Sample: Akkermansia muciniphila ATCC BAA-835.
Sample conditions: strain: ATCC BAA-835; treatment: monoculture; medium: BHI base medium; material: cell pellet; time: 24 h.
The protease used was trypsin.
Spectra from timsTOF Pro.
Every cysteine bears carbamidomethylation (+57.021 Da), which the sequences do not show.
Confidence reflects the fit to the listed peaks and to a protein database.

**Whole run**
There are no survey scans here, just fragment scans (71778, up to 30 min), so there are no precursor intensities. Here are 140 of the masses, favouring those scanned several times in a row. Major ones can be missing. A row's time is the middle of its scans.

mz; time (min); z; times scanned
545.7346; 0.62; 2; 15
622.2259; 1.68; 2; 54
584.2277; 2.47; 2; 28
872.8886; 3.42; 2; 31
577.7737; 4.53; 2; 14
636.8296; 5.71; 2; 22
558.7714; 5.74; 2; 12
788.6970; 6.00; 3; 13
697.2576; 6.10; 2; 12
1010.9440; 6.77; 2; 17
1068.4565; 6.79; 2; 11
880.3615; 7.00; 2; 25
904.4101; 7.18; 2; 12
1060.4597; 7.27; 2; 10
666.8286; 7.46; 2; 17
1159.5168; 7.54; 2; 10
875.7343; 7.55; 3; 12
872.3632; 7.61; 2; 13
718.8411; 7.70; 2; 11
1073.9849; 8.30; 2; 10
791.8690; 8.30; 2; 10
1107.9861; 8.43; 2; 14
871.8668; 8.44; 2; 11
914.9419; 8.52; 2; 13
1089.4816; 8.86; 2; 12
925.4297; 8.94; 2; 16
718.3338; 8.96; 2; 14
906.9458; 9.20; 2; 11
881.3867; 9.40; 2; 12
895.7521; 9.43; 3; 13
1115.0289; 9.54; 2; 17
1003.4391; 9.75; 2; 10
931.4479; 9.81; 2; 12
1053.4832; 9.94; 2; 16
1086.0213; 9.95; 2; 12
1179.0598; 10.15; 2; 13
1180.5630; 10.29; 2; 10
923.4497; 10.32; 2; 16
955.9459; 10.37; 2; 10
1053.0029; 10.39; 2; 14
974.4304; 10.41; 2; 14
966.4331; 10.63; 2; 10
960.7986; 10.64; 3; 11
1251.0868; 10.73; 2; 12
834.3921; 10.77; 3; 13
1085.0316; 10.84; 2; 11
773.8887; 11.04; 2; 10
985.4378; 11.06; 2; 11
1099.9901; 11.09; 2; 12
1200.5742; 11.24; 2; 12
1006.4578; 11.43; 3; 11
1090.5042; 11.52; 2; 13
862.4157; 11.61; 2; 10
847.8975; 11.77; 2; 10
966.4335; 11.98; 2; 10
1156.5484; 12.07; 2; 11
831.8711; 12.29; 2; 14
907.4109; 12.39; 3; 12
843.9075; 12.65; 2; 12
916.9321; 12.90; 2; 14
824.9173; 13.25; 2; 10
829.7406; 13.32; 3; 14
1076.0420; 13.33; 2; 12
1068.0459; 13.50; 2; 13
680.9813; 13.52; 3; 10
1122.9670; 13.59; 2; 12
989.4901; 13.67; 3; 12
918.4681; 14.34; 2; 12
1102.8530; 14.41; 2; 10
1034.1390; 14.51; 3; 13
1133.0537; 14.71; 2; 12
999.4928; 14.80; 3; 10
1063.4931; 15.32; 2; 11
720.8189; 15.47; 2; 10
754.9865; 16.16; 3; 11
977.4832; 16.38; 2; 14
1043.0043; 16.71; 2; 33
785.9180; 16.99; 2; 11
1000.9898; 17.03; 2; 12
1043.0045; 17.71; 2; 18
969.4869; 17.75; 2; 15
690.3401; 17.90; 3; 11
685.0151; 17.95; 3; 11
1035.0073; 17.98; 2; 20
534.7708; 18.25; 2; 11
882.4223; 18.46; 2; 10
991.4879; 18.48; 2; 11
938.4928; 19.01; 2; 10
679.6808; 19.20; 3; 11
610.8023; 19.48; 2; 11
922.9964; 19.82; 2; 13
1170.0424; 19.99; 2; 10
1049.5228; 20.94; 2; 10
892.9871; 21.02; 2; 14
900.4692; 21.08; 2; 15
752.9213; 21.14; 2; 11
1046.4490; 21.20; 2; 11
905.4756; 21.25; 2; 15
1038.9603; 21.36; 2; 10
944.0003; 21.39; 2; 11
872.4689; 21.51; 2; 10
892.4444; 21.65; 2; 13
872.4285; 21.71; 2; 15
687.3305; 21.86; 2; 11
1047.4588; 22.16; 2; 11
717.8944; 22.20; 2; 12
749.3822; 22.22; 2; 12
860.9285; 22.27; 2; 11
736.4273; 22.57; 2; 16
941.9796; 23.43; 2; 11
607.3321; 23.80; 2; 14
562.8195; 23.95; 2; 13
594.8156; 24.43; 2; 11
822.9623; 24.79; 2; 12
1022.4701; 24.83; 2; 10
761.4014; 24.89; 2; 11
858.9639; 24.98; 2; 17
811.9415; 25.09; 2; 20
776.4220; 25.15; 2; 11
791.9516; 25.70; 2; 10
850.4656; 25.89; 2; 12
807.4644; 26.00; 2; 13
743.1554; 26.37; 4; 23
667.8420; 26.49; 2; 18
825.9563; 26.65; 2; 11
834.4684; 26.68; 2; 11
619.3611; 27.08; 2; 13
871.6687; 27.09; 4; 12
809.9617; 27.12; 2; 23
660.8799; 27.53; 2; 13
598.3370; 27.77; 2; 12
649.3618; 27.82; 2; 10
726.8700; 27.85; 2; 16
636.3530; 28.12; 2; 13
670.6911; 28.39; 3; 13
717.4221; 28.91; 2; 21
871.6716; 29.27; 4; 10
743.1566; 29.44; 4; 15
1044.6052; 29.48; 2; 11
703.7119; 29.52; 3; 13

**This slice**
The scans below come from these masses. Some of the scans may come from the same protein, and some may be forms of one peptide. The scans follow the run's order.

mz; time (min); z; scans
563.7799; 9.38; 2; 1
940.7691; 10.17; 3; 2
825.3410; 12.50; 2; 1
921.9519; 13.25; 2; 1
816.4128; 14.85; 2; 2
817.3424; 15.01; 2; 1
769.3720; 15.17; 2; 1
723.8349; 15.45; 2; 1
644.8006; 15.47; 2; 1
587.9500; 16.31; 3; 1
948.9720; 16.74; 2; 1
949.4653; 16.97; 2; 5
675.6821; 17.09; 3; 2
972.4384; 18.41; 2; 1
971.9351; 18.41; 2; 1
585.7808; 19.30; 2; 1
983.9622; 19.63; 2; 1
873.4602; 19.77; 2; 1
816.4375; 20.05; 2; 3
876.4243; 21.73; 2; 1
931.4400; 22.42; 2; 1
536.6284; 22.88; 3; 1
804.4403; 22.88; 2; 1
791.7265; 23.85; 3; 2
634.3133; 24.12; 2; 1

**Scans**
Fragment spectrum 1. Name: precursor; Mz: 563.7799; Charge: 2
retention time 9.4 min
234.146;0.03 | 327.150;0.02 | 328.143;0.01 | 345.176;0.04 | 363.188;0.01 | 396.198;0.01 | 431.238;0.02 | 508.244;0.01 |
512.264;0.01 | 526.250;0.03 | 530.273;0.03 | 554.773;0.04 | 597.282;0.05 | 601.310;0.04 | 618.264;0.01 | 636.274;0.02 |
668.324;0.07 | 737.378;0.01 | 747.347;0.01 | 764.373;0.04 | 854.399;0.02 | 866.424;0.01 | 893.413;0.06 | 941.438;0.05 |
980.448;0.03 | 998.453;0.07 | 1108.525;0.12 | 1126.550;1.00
Interpreted peaks: 234.146 y2; 345.176 y3-H2O; 363.188 y3; 508.244 y4-H2O; 512.264 b5-H2O; 526.250 y4; 530.273 b5; 554.773 prec-H2O^2+; 597.282 y5; 601.310 b6; 668.324 y6; 747.347 b7-NH3; 764.373 b7; 854.399 y7; 893.413 b8; 941.438 y8; 980.448 b9; 998.453 y9; 1126.550 prec
ID: KGSWAAYESK
Reliability: 99%
Could also be: none in contention
Source protein: PfkB domain protein (Amuc_0075, B2ULD1)

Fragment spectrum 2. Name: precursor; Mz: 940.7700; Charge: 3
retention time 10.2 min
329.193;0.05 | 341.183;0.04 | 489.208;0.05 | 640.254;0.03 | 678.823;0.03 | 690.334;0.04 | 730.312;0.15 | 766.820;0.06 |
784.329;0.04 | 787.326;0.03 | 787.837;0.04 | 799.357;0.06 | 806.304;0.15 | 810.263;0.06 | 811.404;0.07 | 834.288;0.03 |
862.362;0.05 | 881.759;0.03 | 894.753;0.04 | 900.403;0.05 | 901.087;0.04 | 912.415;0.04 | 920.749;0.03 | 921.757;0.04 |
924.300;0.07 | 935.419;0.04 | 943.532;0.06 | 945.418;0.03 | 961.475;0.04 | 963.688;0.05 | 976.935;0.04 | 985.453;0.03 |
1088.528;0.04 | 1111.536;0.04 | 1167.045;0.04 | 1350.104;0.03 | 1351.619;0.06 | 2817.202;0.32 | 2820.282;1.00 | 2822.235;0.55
Interpreted peaks: nothing assigned
ID: unassigned

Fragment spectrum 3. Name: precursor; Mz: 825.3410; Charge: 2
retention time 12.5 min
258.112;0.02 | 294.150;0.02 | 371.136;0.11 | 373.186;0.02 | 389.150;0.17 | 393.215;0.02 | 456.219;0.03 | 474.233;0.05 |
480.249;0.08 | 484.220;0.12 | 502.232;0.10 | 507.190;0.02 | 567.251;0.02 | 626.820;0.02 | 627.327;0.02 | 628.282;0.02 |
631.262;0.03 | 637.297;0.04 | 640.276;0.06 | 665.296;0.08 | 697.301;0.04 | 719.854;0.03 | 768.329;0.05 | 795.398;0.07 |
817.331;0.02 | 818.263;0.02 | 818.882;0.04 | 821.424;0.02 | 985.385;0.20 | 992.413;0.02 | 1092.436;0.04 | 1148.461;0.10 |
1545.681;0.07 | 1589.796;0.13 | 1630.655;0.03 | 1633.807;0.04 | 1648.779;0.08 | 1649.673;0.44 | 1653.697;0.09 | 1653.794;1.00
Interpreted peaks: 258.112 b2; 294.150 y2; 371.136 b3-H2O; 389.150 b3; 393.215 y3; 480.249 y4; 484.220 b4-H2O; 502.232 b4; 631.262 y11^2+; 637.297 a5; 640.276 y5; 665.296 b5; 768.329 y7; 985.385 y9; 992.413 b9-H2O; 1148.461 y10; 1649.673 prec
ID: EQMLYGCGACSVM[Oxidation]K
Reliability: 98%
Could also be: none in contention
Source protein: PfkB domain protein (Amuc_0075, B2ULD1)

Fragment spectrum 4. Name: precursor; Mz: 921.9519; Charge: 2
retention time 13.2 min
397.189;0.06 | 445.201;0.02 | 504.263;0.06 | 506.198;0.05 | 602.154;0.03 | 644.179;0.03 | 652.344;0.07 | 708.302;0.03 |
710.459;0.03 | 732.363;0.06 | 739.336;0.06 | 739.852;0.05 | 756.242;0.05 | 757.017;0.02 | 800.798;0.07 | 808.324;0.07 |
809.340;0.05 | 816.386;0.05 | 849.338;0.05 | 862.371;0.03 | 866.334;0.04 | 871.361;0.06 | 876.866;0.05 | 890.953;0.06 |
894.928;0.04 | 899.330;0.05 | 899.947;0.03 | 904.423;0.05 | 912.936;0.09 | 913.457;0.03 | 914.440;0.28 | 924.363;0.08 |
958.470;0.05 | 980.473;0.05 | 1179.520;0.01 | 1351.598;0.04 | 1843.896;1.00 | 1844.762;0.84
Interpreted peaks: nothing assigned
ID: unidentified

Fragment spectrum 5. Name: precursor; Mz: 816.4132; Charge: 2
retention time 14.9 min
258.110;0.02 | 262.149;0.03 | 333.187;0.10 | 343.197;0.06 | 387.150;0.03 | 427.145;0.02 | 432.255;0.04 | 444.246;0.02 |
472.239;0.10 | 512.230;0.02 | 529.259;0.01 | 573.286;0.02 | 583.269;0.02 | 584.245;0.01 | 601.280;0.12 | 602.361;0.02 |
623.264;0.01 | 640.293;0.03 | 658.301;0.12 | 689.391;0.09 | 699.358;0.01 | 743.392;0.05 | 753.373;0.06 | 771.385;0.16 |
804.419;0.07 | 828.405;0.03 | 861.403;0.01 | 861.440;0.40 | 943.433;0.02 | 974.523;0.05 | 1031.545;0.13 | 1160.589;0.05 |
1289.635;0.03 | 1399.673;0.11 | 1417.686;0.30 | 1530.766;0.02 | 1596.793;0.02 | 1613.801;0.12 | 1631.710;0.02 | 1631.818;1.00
Interpreted peaks: 258.110 internal QE; 262.149 y2; 333.187 y3; 343.197 b3; 387.150 internal QEE; 432.255 y4; 444.246 a4; 472.239 b4; 573.286 a5; 583.269 b5-H2O; 601.280 b5; 602.361 y6; 640.293 b6-H2O; 658.301 b6; 689.391 y7; 743.392 a7; 753.373 b7-H2O; 771.385 b7; 804.419 y8; 828.405 b8; 861.440 y9; 943.433 b9; 974.523 y10; 1031.545 y11; 1160.589 y12; 1289.635 y13; 1399.673 y14-H2O; 1417.686 y14; 1530.766 y15; 1631.818 prec
ID: TLQEEGIGDSGLVASR
Reliability: 99%
Could also be: none in contention
Source protein: PfkB domain protein (Amuc_0075, B2ULD1)

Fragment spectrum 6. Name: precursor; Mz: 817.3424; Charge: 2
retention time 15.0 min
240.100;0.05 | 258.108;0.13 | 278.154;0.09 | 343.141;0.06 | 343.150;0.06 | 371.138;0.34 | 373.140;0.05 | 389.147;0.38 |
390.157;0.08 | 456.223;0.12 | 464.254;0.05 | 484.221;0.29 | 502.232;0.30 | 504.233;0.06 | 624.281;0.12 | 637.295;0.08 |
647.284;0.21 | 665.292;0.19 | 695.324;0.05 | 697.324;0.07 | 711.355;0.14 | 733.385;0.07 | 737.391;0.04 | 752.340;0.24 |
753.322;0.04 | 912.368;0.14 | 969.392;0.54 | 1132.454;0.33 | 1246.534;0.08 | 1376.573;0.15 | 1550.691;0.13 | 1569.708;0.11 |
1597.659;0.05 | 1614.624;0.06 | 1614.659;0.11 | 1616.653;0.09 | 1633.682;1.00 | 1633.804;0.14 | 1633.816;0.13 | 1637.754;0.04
Relative to scan 3, this peptide measures about 16.00 Da lighter. Recurring here: that scan's b2, b3, b4 and b5. Shifted by that mass: that scan's y2 to 278.154, y4 to 464.254, y5 to 624.281, y7 to 752.340, y9 to 969.392.
Interpreted peaks: 240.100 b2-H2O; 258.108 b2; 278.154 y2; 371.138 b3-H2O; 389.147 b3; 464.254 y4; 484.221 b4-H2O; 502.232 b4; 624.281 y5; 637.295 a5; 647.284 b5-H2O; 665.292 b5; 695.324 y6; 752.340 y7; 912.368 y8; 969.392 y9; 1132.454 y10; 1376.573 y12; 1633.682 prec
ID: EQMLYGCGACSVMK
Reliability: 99%
Could also be: none in contention
Source protein: PfkB domain protein (Amuc_0075, B2ULD1)

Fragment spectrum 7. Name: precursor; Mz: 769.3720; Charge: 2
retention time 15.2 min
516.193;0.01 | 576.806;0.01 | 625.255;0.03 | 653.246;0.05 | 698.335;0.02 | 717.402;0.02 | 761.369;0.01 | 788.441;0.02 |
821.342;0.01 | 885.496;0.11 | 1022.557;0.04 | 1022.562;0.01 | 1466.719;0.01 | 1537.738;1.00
Interpreted peaks: 516.193 b5; 625.255 a6; 653.246 b6; 698.335 y13^2+; 717.402 y7; 788.441 y8; 821.342 b8; 885.496 y9; 1022.557 y10; 1466.719 y14; 1537.738 prec
ID: AADEEHPAAMGLLGR
Reliability: 90%
Could also be: none in contention
Source protein: Sel1 domain protein repeat-containing protein (Amuc_0225, B2UMB9)

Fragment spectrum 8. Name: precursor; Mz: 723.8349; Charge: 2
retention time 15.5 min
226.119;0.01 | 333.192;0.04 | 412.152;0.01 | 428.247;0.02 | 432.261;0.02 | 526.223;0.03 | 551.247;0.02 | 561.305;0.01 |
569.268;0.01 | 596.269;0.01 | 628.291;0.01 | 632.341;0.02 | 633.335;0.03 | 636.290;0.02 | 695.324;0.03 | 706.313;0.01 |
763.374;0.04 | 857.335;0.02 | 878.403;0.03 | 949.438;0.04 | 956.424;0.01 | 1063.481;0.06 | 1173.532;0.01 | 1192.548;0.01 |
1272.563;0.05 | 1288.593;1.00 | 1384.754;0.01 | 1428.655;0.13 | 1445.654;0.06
Interpreted peaks: 226.119 internal PQ; 333.192 y2; 432.261 y3; 526.223 internal PQNAD; 551.247 b6-H2O; 561.305 y4; 569.268 b6; 596.269 y10^2+; 632.341 y5; 636.290 y11-NH3^2+; 695.324 y12^2+; 763.374 y6; 878.403 y7; 949.438 y8; 1063.481 y9; 1173.532 y10-H2O; 1288.593 y11
ID: GTPQNADMAEVWK
Reliability: 99%
Could also be: none in contention
Source protein: Sel1 domain protein repeat-containing protein (Amuc_0225, B2UMB9)

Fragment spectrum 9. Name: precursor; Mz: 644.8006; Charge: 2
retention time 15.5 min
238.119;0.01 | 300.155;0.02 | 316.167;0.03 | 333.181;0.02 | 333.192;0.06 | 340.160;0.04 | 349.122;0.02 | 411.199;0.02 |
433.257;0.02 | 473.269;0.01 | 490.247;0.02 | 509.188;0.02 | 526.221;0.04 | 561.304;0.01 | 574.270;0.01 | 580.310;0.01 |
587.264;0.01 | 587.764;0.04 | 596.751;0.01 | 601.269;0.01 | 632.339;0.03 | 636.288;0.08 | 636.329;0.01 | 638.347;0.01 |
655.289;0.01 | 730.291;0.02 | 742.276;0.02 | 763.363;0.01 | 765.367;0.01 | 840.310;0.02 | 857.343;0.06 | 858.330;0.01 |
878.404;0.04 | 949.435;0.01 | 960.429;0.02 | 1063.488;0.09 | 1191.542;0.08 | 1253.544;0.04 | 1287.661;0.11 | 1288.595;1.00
Against scan 8, this peptide measures about 158.07 Da lighter. Shared peaks include that scan's y2, y4, y5, y7, y8 and y9. Moved by the same mass: scan 8's b6 to 411.199 (b4 here).
Interpreted peaks: 300.155 internal AEV; 316.167 y2-NH3; 333.192 y2; 340.160 b3; 411.199 b4; 526.221 b5; 561.304 y4; 587.264 y10-H2O^2+; 587.764 y10-NH3^2+; 632.339 y5; 636.288 prec-NH3^2+; 840.310 b8-NH3; 857.343 b8; 878.404 y7; 949.435 y8; 1063.488 y9; 1191.542 y10; 1288.595 prec
ID: PQNADMAEVWK
Reliability: 99%
Could also be: none in contention
Source protein: Sel1 domain protein repeat-containing protein (Amuc_0225, B2UMB9)

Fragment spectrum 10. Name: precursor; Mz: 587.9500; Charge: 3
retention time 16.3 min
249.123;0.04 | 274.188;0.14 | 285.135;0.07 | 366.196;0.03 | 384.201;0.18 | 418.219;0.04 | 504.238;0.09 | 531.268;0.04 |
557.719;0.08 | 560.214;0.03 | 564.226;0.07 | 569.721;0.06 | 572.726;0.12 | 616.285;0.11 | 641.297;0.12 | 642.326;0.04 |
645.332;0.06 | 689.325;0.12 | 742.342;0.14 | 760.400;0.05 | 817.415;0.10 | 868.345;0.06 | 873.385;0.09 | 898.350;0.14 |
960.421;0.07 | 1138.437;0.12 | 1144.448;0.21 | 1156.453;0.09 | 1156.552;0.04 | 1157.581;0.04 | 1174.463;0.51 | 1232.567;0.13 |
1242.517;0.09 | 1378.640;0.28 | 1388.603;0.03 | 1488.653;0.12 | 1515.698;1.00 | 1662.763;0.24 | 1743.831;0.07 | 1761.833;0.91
Interpreted peaks: 274.188 y2; 285.135 internal FH; 384.201 b3; 504.238 y4; 531.268 b4; 616.285 y11^2+; 641.297 y5; 742.342 y6; 873.385 y7; 960.421 y8; 1378.640 y12; 1488.653 b13; 1515.698 y13; 1662.763 y14; 1761.833 prec
ID: VFHFGTISMTHDDVR
Reliability: 99%
Could also be: none in contention
Source protein: PfkB domain protein (Amuc_0075, B2ULD1)

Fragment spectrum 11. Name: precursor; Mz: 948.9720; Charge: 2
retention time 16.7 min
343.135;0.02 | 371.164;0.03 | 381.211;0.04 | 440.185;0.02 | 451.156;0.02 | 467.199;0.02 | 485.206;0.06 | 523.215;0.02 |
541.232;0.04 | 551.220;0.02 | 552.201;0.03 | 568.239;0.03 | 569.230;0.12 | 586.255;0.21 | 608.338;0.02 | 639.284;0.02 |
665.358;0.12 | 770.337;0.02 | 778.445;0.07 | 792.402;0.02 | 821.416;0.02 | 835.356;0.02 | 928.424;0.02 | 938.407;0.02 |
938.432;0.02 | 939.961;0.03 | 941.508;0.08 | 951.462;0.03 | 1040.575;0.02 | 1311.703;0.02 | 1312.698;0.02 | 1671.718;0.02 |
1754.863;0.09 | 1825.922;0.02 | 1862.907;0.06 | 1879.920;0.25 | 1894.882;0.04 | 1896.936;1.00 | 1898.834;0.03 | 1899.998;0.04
Interpreted peaks: 343.135 internal NGGN; 371.164 b5; 381.211 y3; 467.199 b6-H2O; 485.206 b6; 568.239 b7-H2O; 569.230 b7-NH3; 586.255 b7; 608.338 y5; 665.358 y6; 770.337 b9; 778.445 y7; 792.402 y15^2+; 938.432 b11-H2O; 939.961 prec-H2O^2+; 941.508 y8; 1040.575 y9; 1311.703 y12; 1312.698 y12 M+1; 1754.863 y17; 1825.922 y18; 1896.936 prec
ID: AANGGNTPSSVYLGNIYAK
Reliability: 90%
Could also be: AANGGNTPSSVYLGNLYAK (confidence 10%)
Source protein: Sel1 domain protein repeat-containing protein (Amuc_0225, B2UMB9)

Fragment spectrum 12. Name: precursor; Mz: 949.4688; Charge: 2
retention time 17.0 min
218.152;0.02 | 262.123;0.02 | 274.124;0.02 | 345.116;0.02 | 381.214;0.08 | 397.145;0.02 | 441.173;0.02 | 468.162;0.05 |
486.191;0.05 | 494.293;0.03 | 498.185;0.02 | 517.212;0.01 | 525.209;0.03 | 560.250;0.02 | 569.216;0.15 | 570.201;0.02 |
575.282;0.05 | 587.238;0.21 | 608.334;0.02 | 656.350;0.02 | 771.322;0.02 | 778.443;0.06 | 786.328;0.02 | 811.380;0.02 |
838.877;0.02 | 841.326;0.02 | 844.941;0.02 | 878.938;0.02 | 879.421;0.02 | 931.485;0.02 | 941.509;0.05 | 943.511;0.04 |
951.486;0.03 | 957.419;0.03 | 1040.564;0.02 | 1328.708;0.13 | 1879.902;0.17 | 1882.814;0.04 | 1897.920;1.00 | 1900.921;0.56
Against scan 11, this peptide measures about 0.99 Da heavier. Recurring here: scan 11's y3, y5, y7, y8 and y9. Shifted by that mass: scan 11's b6 to 486.191, b7 to 587.238, b9 to 771.322.
Interpreted peaks: 218.152 y2; 381.214 y3; 486.191 b6; 494.293 y4; 570.201 b7-NH3; 587.238 b7; 608.334 y5; 656.350 y12^2+; 771.322 b9; 778.443 y7; 841.326 b10-NH3; 941.509 y8; 957.419 b11; 1040.564 y9; 1897.920 prec
ID: AAN[Deamidated]GGNTPSSVYLGNIYAK
Reliability: 60%
Could also be: AAN[Deamidated]GGNTPSSVYLGNLYAK (confidence 30%); AANGGN[Deamidated]TPSSVYLGNIYAK (confidence 5%)
Source protein: Sel1 domain protein repeat-containing protein (Amuc_0225, B2UMB9)

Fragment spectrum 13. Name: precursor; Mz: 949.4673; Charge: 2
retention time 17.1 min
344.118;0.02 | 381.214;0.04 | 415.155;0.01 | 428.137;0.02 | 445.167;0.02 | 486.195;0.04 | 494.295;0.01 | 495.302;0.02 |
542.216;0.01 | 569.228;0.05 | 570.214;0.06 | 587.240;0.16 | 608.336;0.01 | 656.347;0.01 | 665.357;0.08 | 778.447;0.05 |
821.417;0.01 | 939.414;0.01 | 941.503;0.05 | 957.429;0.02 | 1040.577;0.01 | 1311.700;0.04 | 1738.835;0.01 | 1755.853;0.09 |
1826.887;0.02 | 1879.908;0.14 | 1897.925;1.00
Compared with scan 11, the neutral mass is about 0.99 Da heavier. Shared peaks include scan 11's y3, y5, y6, y7, y8, y9 and y12. Shifted by that mass: scan 11's b6 to 486.195, b7 to 587.240, y17 to 1755.853, y18 to 1826.887.
Interpreted peaks: 344.118 internal N[Deamidated]GGN; 381.214 y3; 486.195 b6; 494.295 y4; 569.228 b7-H2O; 570.214 b7-NH3; 587.240 b7; 608.336 y5; 656.347 y12^2+; 665.357 y6; 778.447 y7; 939.414 b11-H2O; 941.503 y8; 957.429 b11; 1040.577 y9; 1311.700 y12; 1738.835 y17-NH3; 1755.853 y17; 1826.887 y18; 1897.925 prec
ID: AAN[Deamidated]GGNTPSSVYLGNIYAK
Reliability: 55%
Could also be: AAN[Deamidated]GGNTPSSVYLGNLYAK (confidence 25%); AANGGN[Deamidated]TPSSVYLGNIYAK (confidence 10%)
Source protein: Sel1 domain protein repeat-containing protein (Amuc_0225, B2UMB9)

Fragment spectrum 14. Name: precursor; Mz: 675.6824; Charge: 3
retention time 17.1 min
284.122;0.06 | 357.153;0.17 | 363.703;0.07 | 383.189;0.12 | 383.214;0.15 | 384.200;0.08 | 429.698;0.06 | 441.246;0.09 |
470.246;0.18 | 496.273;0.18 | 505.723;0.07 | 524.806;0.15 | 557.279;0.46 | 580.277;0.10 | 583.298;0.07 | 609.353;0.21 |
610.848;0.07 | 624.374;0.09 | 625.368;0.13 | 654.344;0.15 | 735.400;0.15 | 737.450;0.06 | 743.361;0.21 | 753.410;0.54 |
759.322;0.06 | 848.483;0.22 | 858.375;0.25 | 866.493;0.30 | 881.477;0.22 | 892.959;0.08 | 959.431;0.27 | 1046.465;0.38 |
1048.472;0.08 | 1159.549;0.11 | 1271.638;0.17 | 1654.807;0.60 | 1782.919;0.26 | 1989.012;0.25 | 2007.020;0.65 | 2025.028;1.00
Interpreted peaks: 284.122 internal PDA; 383.189 internal PDAV; 383.214 y3; 429.698 y7^2+; 470.246 y4; 496.273 internal PDAVI; 524.806 b10-H2O^2+; 557.279 y5; 580.277 y10^2+; 583.298 b5; 654.344 b6; 735.400 b7-H2O; 743.361 y6; 753.410 b7; 848.483 b8-H2O; 858.375 y7; 866.493 b8; 959.431 y8; 1046.465 y9; 1159.549 y10; 1654.807 y15; 1782.919 y16; 2025.028 prec
ID: ELKPDAVIISTDWSSHAR
Reliability: 99%
Could also be: none in contention
Source protein: Glycosyl hydrolase family 109 protein 2 (Amuc_0920, B2UQL7)

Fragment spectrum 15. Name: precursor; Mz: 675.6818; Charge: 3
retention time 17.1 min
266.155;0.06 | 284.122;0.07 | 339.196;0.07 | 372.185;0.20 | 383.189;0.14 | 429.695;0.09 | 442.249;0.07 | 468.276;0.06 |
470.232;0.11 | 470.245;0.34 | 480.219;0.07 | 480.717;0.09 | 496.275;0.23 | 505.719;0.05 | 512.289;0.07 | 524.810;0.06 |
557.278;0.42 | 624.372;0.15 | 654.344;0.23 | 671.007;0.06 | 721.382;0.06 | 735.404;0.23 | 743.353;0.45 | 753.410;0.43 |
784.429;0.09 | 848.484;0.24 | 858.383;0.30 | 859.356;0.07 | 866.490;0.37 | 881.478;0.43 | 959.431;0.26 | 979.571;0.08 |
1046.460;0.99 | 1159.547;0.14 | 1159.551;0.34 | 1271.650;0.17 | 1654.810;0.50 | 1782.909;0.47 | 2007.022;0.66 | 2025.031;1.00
The same precursor as scan 14 and at about the same time. The peaks in common include that scan's y6, y7, y7^2+, y8, y9, y10, y15 and y16.
Interpreted peaks: 284.122 internal PDA; 372.185 y6^2+; 383.189 internal PDAV; 429.695 y7^2+; 468.276 b4; 470.245 y4; 480.219 y8^2+; 480.717 y8^2+ M+1; 496.275 internal PDAVI; 524.810 b10-H2O^2+; 557.278 y5; 654.344 b6; 735.404 b7-H2O; 743.353 y6; 753.410 b7; 848.484 b8-H2O; 858.383 y7; 866.490 b8; 959.431 y8; 979.571 b9; 1046.460 y9; 1159.551 y10; 1654.810 y15; 1782.909 y16; 2025.031 prec
ID: ELKPDAVIISTDWSSHAR
Reliability: 99%
Could also be: none in contention
Source protein: Glycosyl hydrolase family 109 protein 2 (Amuc_0920, B2UQL7)

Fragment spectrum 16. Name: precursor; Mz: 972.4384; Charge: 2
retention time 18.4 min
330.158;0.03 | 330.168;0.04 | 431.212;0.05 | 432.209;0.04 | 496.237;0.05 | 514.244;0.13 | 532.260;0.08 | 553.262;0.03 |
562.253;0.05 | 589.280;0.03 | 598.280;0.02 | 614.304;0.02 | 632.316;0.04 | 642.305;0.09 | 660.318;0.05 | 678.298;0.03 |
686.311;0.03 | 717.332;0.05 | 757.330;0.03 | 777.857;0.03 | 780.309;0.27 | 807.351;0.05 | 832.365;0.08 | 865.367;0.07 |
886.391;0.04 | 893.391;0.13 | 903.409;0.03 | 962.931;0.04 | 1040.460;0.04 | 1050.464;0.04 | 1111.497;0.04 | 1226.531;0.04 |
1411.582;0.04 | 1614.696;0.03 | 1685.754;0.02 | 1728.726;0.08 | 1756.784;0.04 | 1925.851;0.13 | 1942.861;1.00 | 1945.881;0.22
Interpreted peaks: 330.168 b3; 431.212 b4; 514.244 b5-H2O; 532.260 b5; 589.280 b6; 642.305 b7-H2O; 660.318 b7; 717.332 b8; 780.309 y6; 807.351 y15^2+; 832.365 b9; 893.391 y7; 903.409 b10; 962.931 prec-H2O^2+; 1040.460 y8; 1050.464 b11; 1111.497 y9; 1226.531 y10; 1728.726 y16; 1942.861 prec
ID: TIDTTGAGDAFLGCCLDR as its M+1 isotope
Reliability: 99%
Could also be: none in contention
Source protein: PfkB domain protein (Amuc_0075, B2ULD1)

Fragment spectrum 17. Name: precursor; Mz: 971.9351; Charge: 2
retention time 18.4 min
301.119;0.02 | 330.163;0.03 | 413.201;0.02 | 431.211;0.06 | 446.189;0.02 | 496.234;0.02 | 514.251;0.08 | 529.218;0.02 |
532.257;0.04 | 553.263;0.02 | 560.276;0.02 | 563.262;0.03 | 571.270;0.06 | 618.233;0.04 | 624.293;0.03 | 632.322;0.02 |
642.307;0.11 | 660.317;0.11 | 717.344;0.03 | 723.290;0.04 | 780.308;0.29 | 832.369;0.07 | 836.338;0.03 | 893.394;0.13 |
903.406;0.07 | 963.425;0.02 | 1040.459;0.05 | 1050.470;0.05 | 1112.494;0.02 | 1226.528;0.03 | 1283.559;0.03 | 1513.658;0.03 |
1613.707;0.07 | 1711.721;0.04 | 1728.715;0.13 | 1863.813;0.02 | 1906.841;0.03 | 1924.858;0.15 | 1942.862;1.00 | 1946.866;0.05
Interpreted peaks: 330.163 b3; 413.201 b4-H2O; 431.211 b4; 514.251 b5-H2O; 532.257 b5; 563.262 y4; 571.270 b6-H2O; 632.322 a7; 642.307 b7-H2O; 660.317 b7; 717.344 b8; 723.290 y5; 780.308 y6; 832.369 b9; 893.394 y7; 903.406 b10; 963.425 prec-NH3^2+; 1040.459 y8; 1050.470 b11; 1226.528 y10; 1283.559 y11; 1613.707 y15; 1711.721 y16-NH3; 1728.715 y16; 1942.862 prec
ID: TIDTTGAGDAFLGCCLDR
Reliability: 99%
Could also be: none in contention
Source protein: PfkB domain protein (Amuc_0075, B2ULD1)

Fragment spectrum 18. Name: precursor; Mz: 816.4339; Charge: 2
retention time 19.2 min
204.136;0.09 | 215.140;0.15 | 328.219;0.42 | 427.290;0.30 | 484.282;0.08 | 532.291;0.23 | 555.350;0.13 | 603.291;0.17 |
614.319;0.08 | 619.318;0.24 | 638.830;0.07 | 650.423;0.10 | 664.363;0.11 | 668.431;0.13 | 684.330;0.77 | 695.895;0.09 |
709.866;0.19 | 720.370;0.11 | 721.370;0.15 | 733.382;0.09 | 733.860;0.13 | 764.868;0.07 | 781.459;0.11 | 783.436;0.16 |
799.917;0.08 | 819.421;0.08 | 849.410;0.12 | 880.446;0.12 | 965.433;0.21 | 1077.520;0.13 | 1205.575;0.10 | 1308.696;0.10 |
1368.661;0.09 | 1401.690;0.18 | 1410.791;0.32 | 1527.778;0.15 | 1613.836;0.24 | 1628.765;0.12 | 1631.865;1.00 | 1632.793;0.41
Interpreted peaks: 215.140 b2; 328.219 b3; 427.290 b4; 532.291 y4; 555.350 b5; 603.291 y10^2+; 619.318 y5; 650.423 b6-H2O; 668.431 b6; 720.370 y6; 849.410 y7; 1077.520 y9; 1205.575 y10; 1631.865 prec
ID: TILVQLDETSPRPY
Reliability: 99%
Could also be: none in contention
Source protein: Glycosyl hydrolase family 109 protein 2 (Amuc_0920, B2UQL7)

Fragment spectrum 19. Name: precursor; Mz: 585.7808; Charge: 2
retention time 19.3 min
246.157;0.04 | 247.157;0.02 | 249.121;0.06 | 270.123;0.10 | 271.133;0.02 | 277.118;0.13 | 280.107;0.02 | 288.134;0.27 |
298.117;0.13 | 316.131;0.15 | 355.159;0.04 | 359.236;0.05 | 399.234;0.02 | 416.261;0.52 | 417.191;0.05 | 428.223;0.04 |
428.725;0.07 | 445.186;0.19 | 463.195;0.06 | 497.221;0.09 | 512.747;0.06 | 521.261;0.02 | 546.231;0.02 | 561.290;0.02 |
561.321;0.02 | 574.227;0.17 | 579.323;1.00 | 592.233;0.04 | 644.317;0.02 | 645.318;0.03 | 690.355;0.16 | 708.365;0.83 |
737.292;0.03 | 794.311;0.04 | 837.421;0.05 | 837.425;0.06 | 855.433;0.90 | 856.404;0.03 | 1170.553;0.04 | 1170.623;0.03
Interpreted peaks: 246.157 y2; 249.121 internal FE-CO; 277.118 internal FE; 288.134 a2; 298.117 b2-H2O; 316.131 b2; 359.236 y3; 399.234 y4-NH3; 416.261 y4; 428.223 y7^2+; 445.186 b3-H2O; 463.195 b3; 512.747 y8-NH3^2+; 521.261 y8^2+; 574.227 b4-H2O; 579.323 y5; 592.233 b4; 690.355 y6-H2O; 708.365 y6; 737.292 b5-H2O; 794.311 b6-H2O; 837.425 y7-H2O; 855.433 y7; 1170.553 prec
ID: EWFEYGLAR
Reliability: 99%
Could also be: none in contention
Source protein: Sel1 domain protein repeat-containing protein (Amuc_0225, B2UMB9)

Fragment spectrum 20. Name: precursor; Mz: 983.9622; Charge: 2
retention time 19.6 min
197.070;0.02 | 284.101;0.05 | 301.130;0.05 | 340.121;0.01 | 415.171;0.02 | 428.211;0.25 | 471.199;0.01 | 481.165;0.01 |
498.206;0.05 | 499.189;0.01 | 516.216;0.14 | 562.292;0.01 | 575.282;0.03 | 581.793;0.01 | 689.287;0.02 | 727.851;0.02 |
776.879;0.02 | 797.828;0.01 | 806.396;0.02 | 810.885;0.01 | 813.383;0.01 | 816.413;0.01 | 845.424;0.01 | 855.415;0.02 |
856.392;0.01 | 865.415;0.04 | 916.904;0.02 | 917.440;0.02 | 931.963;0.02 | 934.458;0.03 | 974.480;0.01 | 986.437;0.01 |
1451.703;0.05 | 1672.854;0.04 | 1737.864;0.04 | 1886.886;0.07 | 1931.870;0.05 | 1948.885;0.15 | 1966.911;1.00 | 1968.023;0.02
Interpreted peaks: 284.101 b2-NH3; 301.130 b2; 415.171 b3; 498.206 b4-H2O; 499.189 b4-NH3; 516.216 b4; 776.879 y14^2+; 855.415 b7-H2O; 856.392 b7-NH3; 917.440 y9-NH3; 934.458 y9; 1451.703 y13; 1966.911 prec
ID: WNNTPFICGDMNTAVVK
Reliability: 90%
Could also be: none in contention
Source protein: Glycosyl hydrolase family 109 protein 2 (Amuc_0920, B2UQL7)

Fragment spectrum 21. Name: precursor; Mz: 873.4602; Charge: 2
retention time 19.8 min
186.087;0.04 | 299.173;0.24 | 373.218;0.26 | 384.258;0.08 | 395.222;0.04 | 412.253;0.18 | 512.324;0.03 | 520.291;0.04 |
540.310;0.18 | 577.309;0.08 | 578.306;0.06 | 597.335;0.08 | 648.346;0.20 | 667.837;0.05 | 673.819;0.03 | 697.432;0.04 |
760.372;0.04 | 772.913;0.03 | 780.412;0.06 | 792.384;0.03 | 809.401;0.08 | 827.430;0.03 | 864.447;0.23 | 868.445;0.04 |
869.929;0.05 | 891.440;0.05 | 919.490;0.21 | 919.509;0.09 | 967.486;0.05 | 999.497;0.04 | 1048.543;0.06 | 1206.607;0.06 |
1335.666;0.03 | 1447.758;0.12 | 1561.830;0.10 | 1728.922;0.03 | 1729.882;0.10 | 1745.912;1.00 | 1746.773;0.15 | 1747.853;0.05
Interpreted peaks: 186.087 b2; 299.173 b3; 373.218 y3; 384.258 a4; 395.222 b4-NH3; 412.253 b4; 520.291 y4; 540.310 b5; 577.309 y5; 597.335 b6; 648.346 y6; 667.837 y13^2+; 809.401 b8-H2O; 827.430 b8; 864.447 prec-H2O^2+; 919.490 y9; 967.486 b10-H2O; 1048.543 y10; 1206.607 y12; 1447.758 y14; 1745.912 prec
ID: ANLIQGTEGTLAGFPTR
Reliability: 99%
Could also be: none in contention
Source protein: Glycosyl hydrolase family 109 protein 2 (Amuc_0920, B2UQL7)

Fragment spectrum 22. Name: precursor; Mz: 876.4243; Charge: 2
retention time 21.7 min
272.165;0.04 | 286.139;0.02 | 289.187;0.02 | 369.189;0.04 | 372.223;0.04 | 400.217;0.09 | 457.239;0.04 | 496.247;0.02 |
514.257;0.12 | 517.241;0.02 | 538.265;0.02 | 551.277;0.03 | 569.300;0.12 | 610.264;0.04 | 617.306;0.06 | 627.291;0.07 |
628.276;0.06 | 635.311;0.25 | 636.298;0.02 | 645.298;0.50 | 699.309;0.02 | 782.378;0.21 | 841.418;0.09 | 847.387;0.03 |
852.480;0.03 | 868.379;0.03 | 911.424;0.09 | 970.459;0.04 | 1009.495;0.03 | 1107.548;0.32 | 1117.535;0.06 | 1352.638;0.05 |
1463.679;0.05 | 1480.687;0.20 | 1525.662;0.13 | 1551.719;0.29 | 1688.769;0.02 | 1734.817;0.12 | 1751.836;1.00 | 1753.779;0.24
Interpreted peaks: 272.165 b3; 372.223 a4; 400.217 b4; 457.239 b5; 496.247 b6-H2O; 514.257 b6; 538.265 y4; 617.306 y5-H2O; 627.291 b7-H2O; 628.276 b7-NH3; 635.311 y5; 645.298 b7; 782.378 y6; 841.418 b9; 911.424 y7; 970.459 b10; 1107.548 y9; 1117.535 b11; 1352.638 y12; 1463.679 y13-NH3; 1480.687 y13; 1551.719 y14; 1751.836 prec
ID: SIAQGGMPVEFPDFTR
Reliability: 99%
Could also be: none in contention
Source protein: Glycosyl hydrolase family 109 protein 2 (Amuc_0920, B2UQL7)

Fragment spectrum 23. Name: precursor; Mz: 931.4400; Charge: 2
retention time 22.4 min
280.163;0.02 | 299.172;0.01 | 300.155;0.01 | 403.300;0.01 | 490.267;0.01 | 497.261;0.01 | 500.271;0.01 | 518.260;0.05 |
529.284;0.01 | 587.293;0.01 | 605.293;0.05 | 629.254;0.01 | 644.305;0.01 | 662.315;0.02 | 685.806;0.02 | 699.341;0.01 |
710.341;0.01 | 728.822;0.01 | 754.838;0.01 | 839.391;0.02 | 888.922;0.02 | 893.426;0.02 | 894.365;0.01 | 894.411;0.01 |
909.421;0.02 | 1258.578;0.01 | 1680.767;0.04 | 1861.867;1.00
Interpreted peaks: 280.163 b3-H2O; 490.267 a5; 518.260 b5; 587.293 b6-H2O; 605.293 b6; 644.305 b7-H2O; 662.315 b7; 839.391 y15^2+; 1861.867 prec
ID: SPLGYSGGDMEYLTMLK
Reliability: 90%
Could also be: none in contention
Source protein: Glycosyl hydrolase family 109 protein 2 (Amuc_0920, B2UQL7)

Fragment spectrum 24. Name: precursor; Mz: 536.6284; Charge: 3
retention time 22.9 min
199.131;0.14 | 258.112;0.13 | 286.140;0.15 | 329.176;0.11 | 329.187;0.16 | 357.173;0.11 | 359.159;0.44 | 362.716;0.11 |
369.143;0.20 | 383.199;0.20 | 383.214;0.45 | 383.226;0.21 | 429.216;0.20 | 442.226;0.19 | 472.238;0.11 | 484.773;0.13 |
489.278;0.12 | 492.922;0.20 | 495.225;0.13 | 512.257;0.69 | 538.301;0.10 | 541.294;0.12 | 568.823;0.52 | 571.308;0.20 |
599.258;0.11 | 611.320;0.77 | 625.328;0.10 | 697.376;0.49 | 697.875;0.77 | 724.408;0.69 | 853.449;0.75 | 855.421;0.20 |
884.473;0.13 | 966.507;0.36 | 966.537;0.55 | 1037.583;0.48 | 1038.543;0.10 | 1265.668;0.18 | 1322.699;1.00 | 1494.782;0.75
Interpreted peaks: 286.140 internal GEV; 357.173 internal AGEV; 383.214 y3; 472.238 b5; 495.225 y4-NH3; 512.257 y4; 568.823 y10^2+; 571.308 b6; 611.320 y5; 697.376 y13^2+; 697.875 y13^2+ M+1; 724.408 y6; 853.449 y7; 884.473 b9; 966.537 y8; 1037.583 y9; 1265.668 y11; 1322.699 y12; 1494.782 y14
ID: LTAGEVALELVEHAR
Reliability: 99%
Could also be: none in contention
Source protein: PfkB domain protein (Amuc_0075, B2ULD1)

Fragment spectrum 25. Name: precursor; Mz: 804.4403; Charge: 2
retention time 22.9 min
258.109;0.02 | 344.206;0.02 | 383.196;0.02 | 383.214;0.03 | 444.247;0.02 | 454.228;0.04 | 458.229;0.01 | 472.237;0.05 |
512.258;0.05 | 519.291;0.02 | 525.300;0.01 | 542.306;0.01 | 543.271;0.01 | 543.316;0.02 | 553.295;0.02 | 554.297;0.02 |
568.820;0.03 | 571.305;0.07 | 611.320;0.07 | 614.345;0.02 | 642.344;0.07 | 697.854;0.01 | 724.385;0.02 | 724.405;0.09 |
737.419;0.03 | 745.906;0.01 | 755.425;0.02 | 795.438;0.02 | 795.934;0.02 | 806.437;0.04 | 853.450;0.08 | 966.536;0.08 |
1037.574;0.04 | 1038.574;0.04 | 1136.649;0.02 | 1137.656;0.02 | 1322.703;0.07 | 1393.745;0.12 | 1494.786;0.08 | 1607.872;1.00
Same neutral mass as scan 24, in a different charge state and at about the same time. Shared peaks include that scan's y5, y6, y7, y8, y9, y10^2+, y12 and y14.
Interpreted peaks: 258.109 internal AGE; 383.214 y3; 444.247 a5; 454.228 b5-H2O; 472.237 b5; 512.258 y4; 519.291 y9^2+; 543.316 a6; 553.295 b6-H2O; 568.820 y10^2+; 571.305 b6; 611.320 y5; 614.345 a7; 642.344 b7; 724.405 y6; 737.419 b8-H2O; 755.425 b8; 795.438 prec-H2O^2+; 795.934 prec-NH3^2+; 853.450 y7; 966.536 y8; 1037.574 y9; 1038.574 y9 M+1; 1136.649 y10; 1137.656 y10 M+1; 1322.703 y12; 1393.745 y13; 1494.786 y14; 1607.872 prec
ID: LTAGEVALELVEHAR
Reliability: 99%
Could also be: none in contention
Source protein: PfkB domain protein (Amuc_0075, B2ULD1)

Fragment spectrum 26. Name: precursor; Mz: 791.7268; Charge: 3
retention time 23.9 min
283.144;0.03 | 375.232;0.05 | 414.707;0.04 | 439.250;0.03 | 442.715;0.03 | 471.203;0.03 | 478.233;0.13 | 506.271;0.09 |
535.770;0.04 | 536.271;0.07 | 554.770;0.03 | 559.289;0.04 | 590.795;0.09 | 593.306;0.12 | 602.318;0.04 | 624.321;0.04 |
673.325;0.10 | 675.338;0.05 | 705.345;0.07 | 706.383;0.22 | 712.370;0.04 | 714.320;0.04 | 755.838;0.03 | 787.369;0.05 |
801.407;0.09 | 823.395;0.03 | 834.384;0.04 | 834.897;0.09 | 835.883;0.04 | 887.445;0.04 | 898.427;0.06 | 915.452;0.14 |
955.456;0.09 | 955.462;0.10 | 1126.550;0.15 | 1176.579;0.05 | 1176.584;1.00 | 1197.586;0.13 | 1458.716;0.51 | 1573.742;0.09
Interpreted peaks: 375.232 y3; 439.250 b4; 471.203 internal PCNV; 506.271 y4; 559.289 internal PVYQA; 593.306 y5; 602.318 b5; 624.321 y11^2+; 673.325 internal PVYQAN; 706.383 y6; 712.370 b6-H2O; 801.407 b7; 898.427 b8-NH3; 915.452 b8; 1126.550 b11; 1176.584 y10; 1197.586 b12; 1458.716 y14
ID: ELPVYQANPGGAPCNVLSMLSR
Reliability: 90%
Could also be: none in contention
Source protein: PfkB domain protein (Amuc_0075, B2ULD1)

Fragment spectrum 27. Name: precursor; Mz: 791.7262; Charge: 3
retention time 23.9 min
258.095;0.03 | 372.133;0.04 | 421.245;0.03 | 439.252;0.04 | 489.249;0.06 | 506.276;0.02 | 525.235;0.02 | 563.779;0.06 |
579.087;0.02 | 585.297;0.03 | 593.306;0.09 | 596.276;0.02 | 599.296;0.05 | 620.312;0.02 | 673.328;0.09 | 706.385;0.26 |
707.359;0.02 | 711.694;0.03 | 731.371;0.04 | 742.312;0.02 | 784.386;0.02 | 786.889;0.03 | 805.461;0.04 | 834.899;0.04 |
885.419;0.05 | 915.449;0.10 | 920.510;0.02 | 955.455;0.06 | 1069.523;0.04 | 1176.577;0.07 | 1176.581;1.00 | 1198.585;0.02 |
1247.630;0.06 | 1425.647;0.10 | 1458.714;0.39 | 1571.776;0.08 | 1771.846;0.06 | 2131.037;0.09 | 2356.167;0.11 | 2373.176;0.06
Same precursor as scan 26 and at about the same time. Recurring here: that scan's b4, b8, y4, y5, y6, y10 and y14.
Interpreted peaks: 372.133 internal PCN; 421.245 b4-H2O; 439.252 b4; 489.249 y4-NH3; 506.276 y4; 593.306 y5; 673.328 internal PVYQAN; 706.385 y6; 784.386 b7-NH3; 786.889 y15^2+; 805.461 y7; 915.449 b8; 1069.523 b10; 1176.581 y10; 1247.630 y11; 1458.714 y14; 1771.846 y17; 2131.037 y20
ID: ELPVYQANPGGAPCNVLSMLSR
Reliability: 99%
Could also be: none in contention
Source protein: PfkB domain protein (Amuc_0075, B2ULD1)

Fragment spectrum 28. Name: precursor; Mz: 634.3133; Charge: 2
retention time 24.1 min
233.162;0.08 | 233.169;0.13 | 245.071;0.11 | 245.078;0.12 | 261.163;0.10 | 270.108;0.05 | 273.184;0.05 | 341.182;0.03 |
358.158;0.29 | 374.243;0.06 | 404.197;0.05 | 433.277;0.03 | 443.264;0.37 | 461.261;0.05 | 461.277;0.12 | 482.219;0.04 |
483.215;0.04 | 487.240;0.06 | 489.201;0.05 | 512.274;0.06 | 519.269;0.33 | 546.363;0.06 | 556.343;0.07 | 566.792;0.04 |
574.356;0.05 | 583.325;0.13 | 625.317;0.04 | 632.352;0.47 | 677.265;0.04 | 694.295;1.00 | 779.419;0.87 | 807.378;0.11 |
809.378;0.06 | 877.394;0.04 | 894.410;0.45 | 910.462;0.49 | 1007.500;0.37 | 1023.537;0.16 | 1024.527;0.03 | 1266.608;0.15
Interpreted peaks: 245.078 b2; 358.158 b3; 489.201 b4; 512.274 y8^2+; 519.269 y4; 625.317 prec-H2O^2+; 632.352 y5; 779.419 y6; 910.462 y7; 1023.537 y8
ID: DELMFLNMVR
Reliability: 99%
Could also be: none in contention
Source protein: Glycosyl hydrolase family 109 protein 2 (Amuc_0920, B2UQL7)

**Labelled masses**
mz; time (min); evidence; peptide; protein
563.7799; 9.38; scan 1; KGSWAAYESK; PfkB domain protein (B2ULD1)
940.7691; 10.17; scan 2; unknown; -
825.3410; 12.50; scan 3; EQMLYGCGACSVM[Oxidation]K; PfkB domain protein (B2ULD1)
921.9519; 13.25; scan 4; unknown; -
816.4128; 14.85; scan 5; TLQEEGIGDSGLVASR; PfkB domain protein (B2ULD1)
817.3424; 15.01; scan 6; EQMLYGCGACSVMK; PfkB domain protein (B2ULD1)
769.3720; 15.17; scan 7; AADEEHPAAMGLLGR; Sel1 domain protein repeat-containing protein (B2UMB9)
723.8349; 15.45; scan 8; GTPQNADMAEVWK; Sel1 domain protein repeat-containing protein (B2UMB9)
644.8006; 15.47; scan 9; PQNADMAEVWK; Sel1 domain protein repeat-containing protein (B2UMB9)
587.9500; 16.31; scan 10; VFHFGTISMTHDDVR; PfkB domain protein (B2ULD1)
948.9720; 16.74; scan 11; AANGGNTPSSVYLGNIYAK; Sel1 domain protein repeat-containing protein (B2UMB9)
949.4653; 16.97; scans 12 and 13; AAN[Deamidated]GGNTPSSVYLGNIYAK (site uncertain); Sel1 domain protein repeat-containing protein (B2UMB9)
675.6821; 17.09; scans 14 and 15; ELKPDAVIISTDWSSHAR; Amuc_0920
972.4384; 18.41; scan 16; TIDTTGAGDAFLGCCLDR as its M+1 isotope; PfkB domain protein (B2ULD1)
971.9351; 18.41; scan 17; TIDTTGAGDAFLGCCLDR; PfkB domain protein (B2ULD1)
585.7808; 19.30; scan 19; EWFEYGLAR; Sel1 domain protein repeat-containing protein (B2UMB9)
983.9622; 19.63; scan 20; WNNTPFICGDMNTAVVK; Amuc_0920
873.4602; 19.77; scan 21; ANLIQGTEGTLAGFPTR; Amuc_0920
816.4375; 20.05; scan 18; TILVQLDETSPRPY; Amuc_0920
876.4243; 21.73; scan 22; SIAQGGMPVEFPDFTR; Amuc_0920
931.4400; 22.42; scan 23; SPLGYSGGDMEYLTMLK; Amuc_0920
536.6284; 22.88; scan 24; LTAGEVALELVEHAR; PfkB domain protein (B2ULD1)
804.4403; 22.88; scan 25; LTAGEVALELVEHAR; PfkB domain protein (B2ULD1)
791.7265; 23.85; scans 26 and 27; ELPVYQANPGGAPCNVLSMLSR; PfkB domain protein (B2ULD1)
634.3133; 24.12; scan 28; DELMFLNMVR; Amuc_0920

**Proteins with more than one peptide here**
- Scans 1, 3, 5, 6, 10, 16, 17, 24, 25, 26 and 27: 7 peptides of PfkB domain protein (Amuc_0075, B2ULD1). These scans cover residues 58-79, 102-117, 148-177, 213-226, 265-274 and 286-303 of its 355 residues.
- Scans 7, 8, 9, 11, 12, 13 and 19: 5 peptides of Sel1 domain protein repeat-containing protein (Amuc_0225, B2UMB9). These scans cover residues 140-148, 184-198, 221-239 and 314-326 of its 347 residues.
- Scans 14, 15, 18, 20, 21, 22, 23 and 28: 7 peptides of Glycosyl hydrolase family 109 protein 2 (Amuc_0920, B2UQL7). These scans cover residues 119-153, 203-212, 304-320, 326-339, 342-358 and 445-460 of its 473 residues.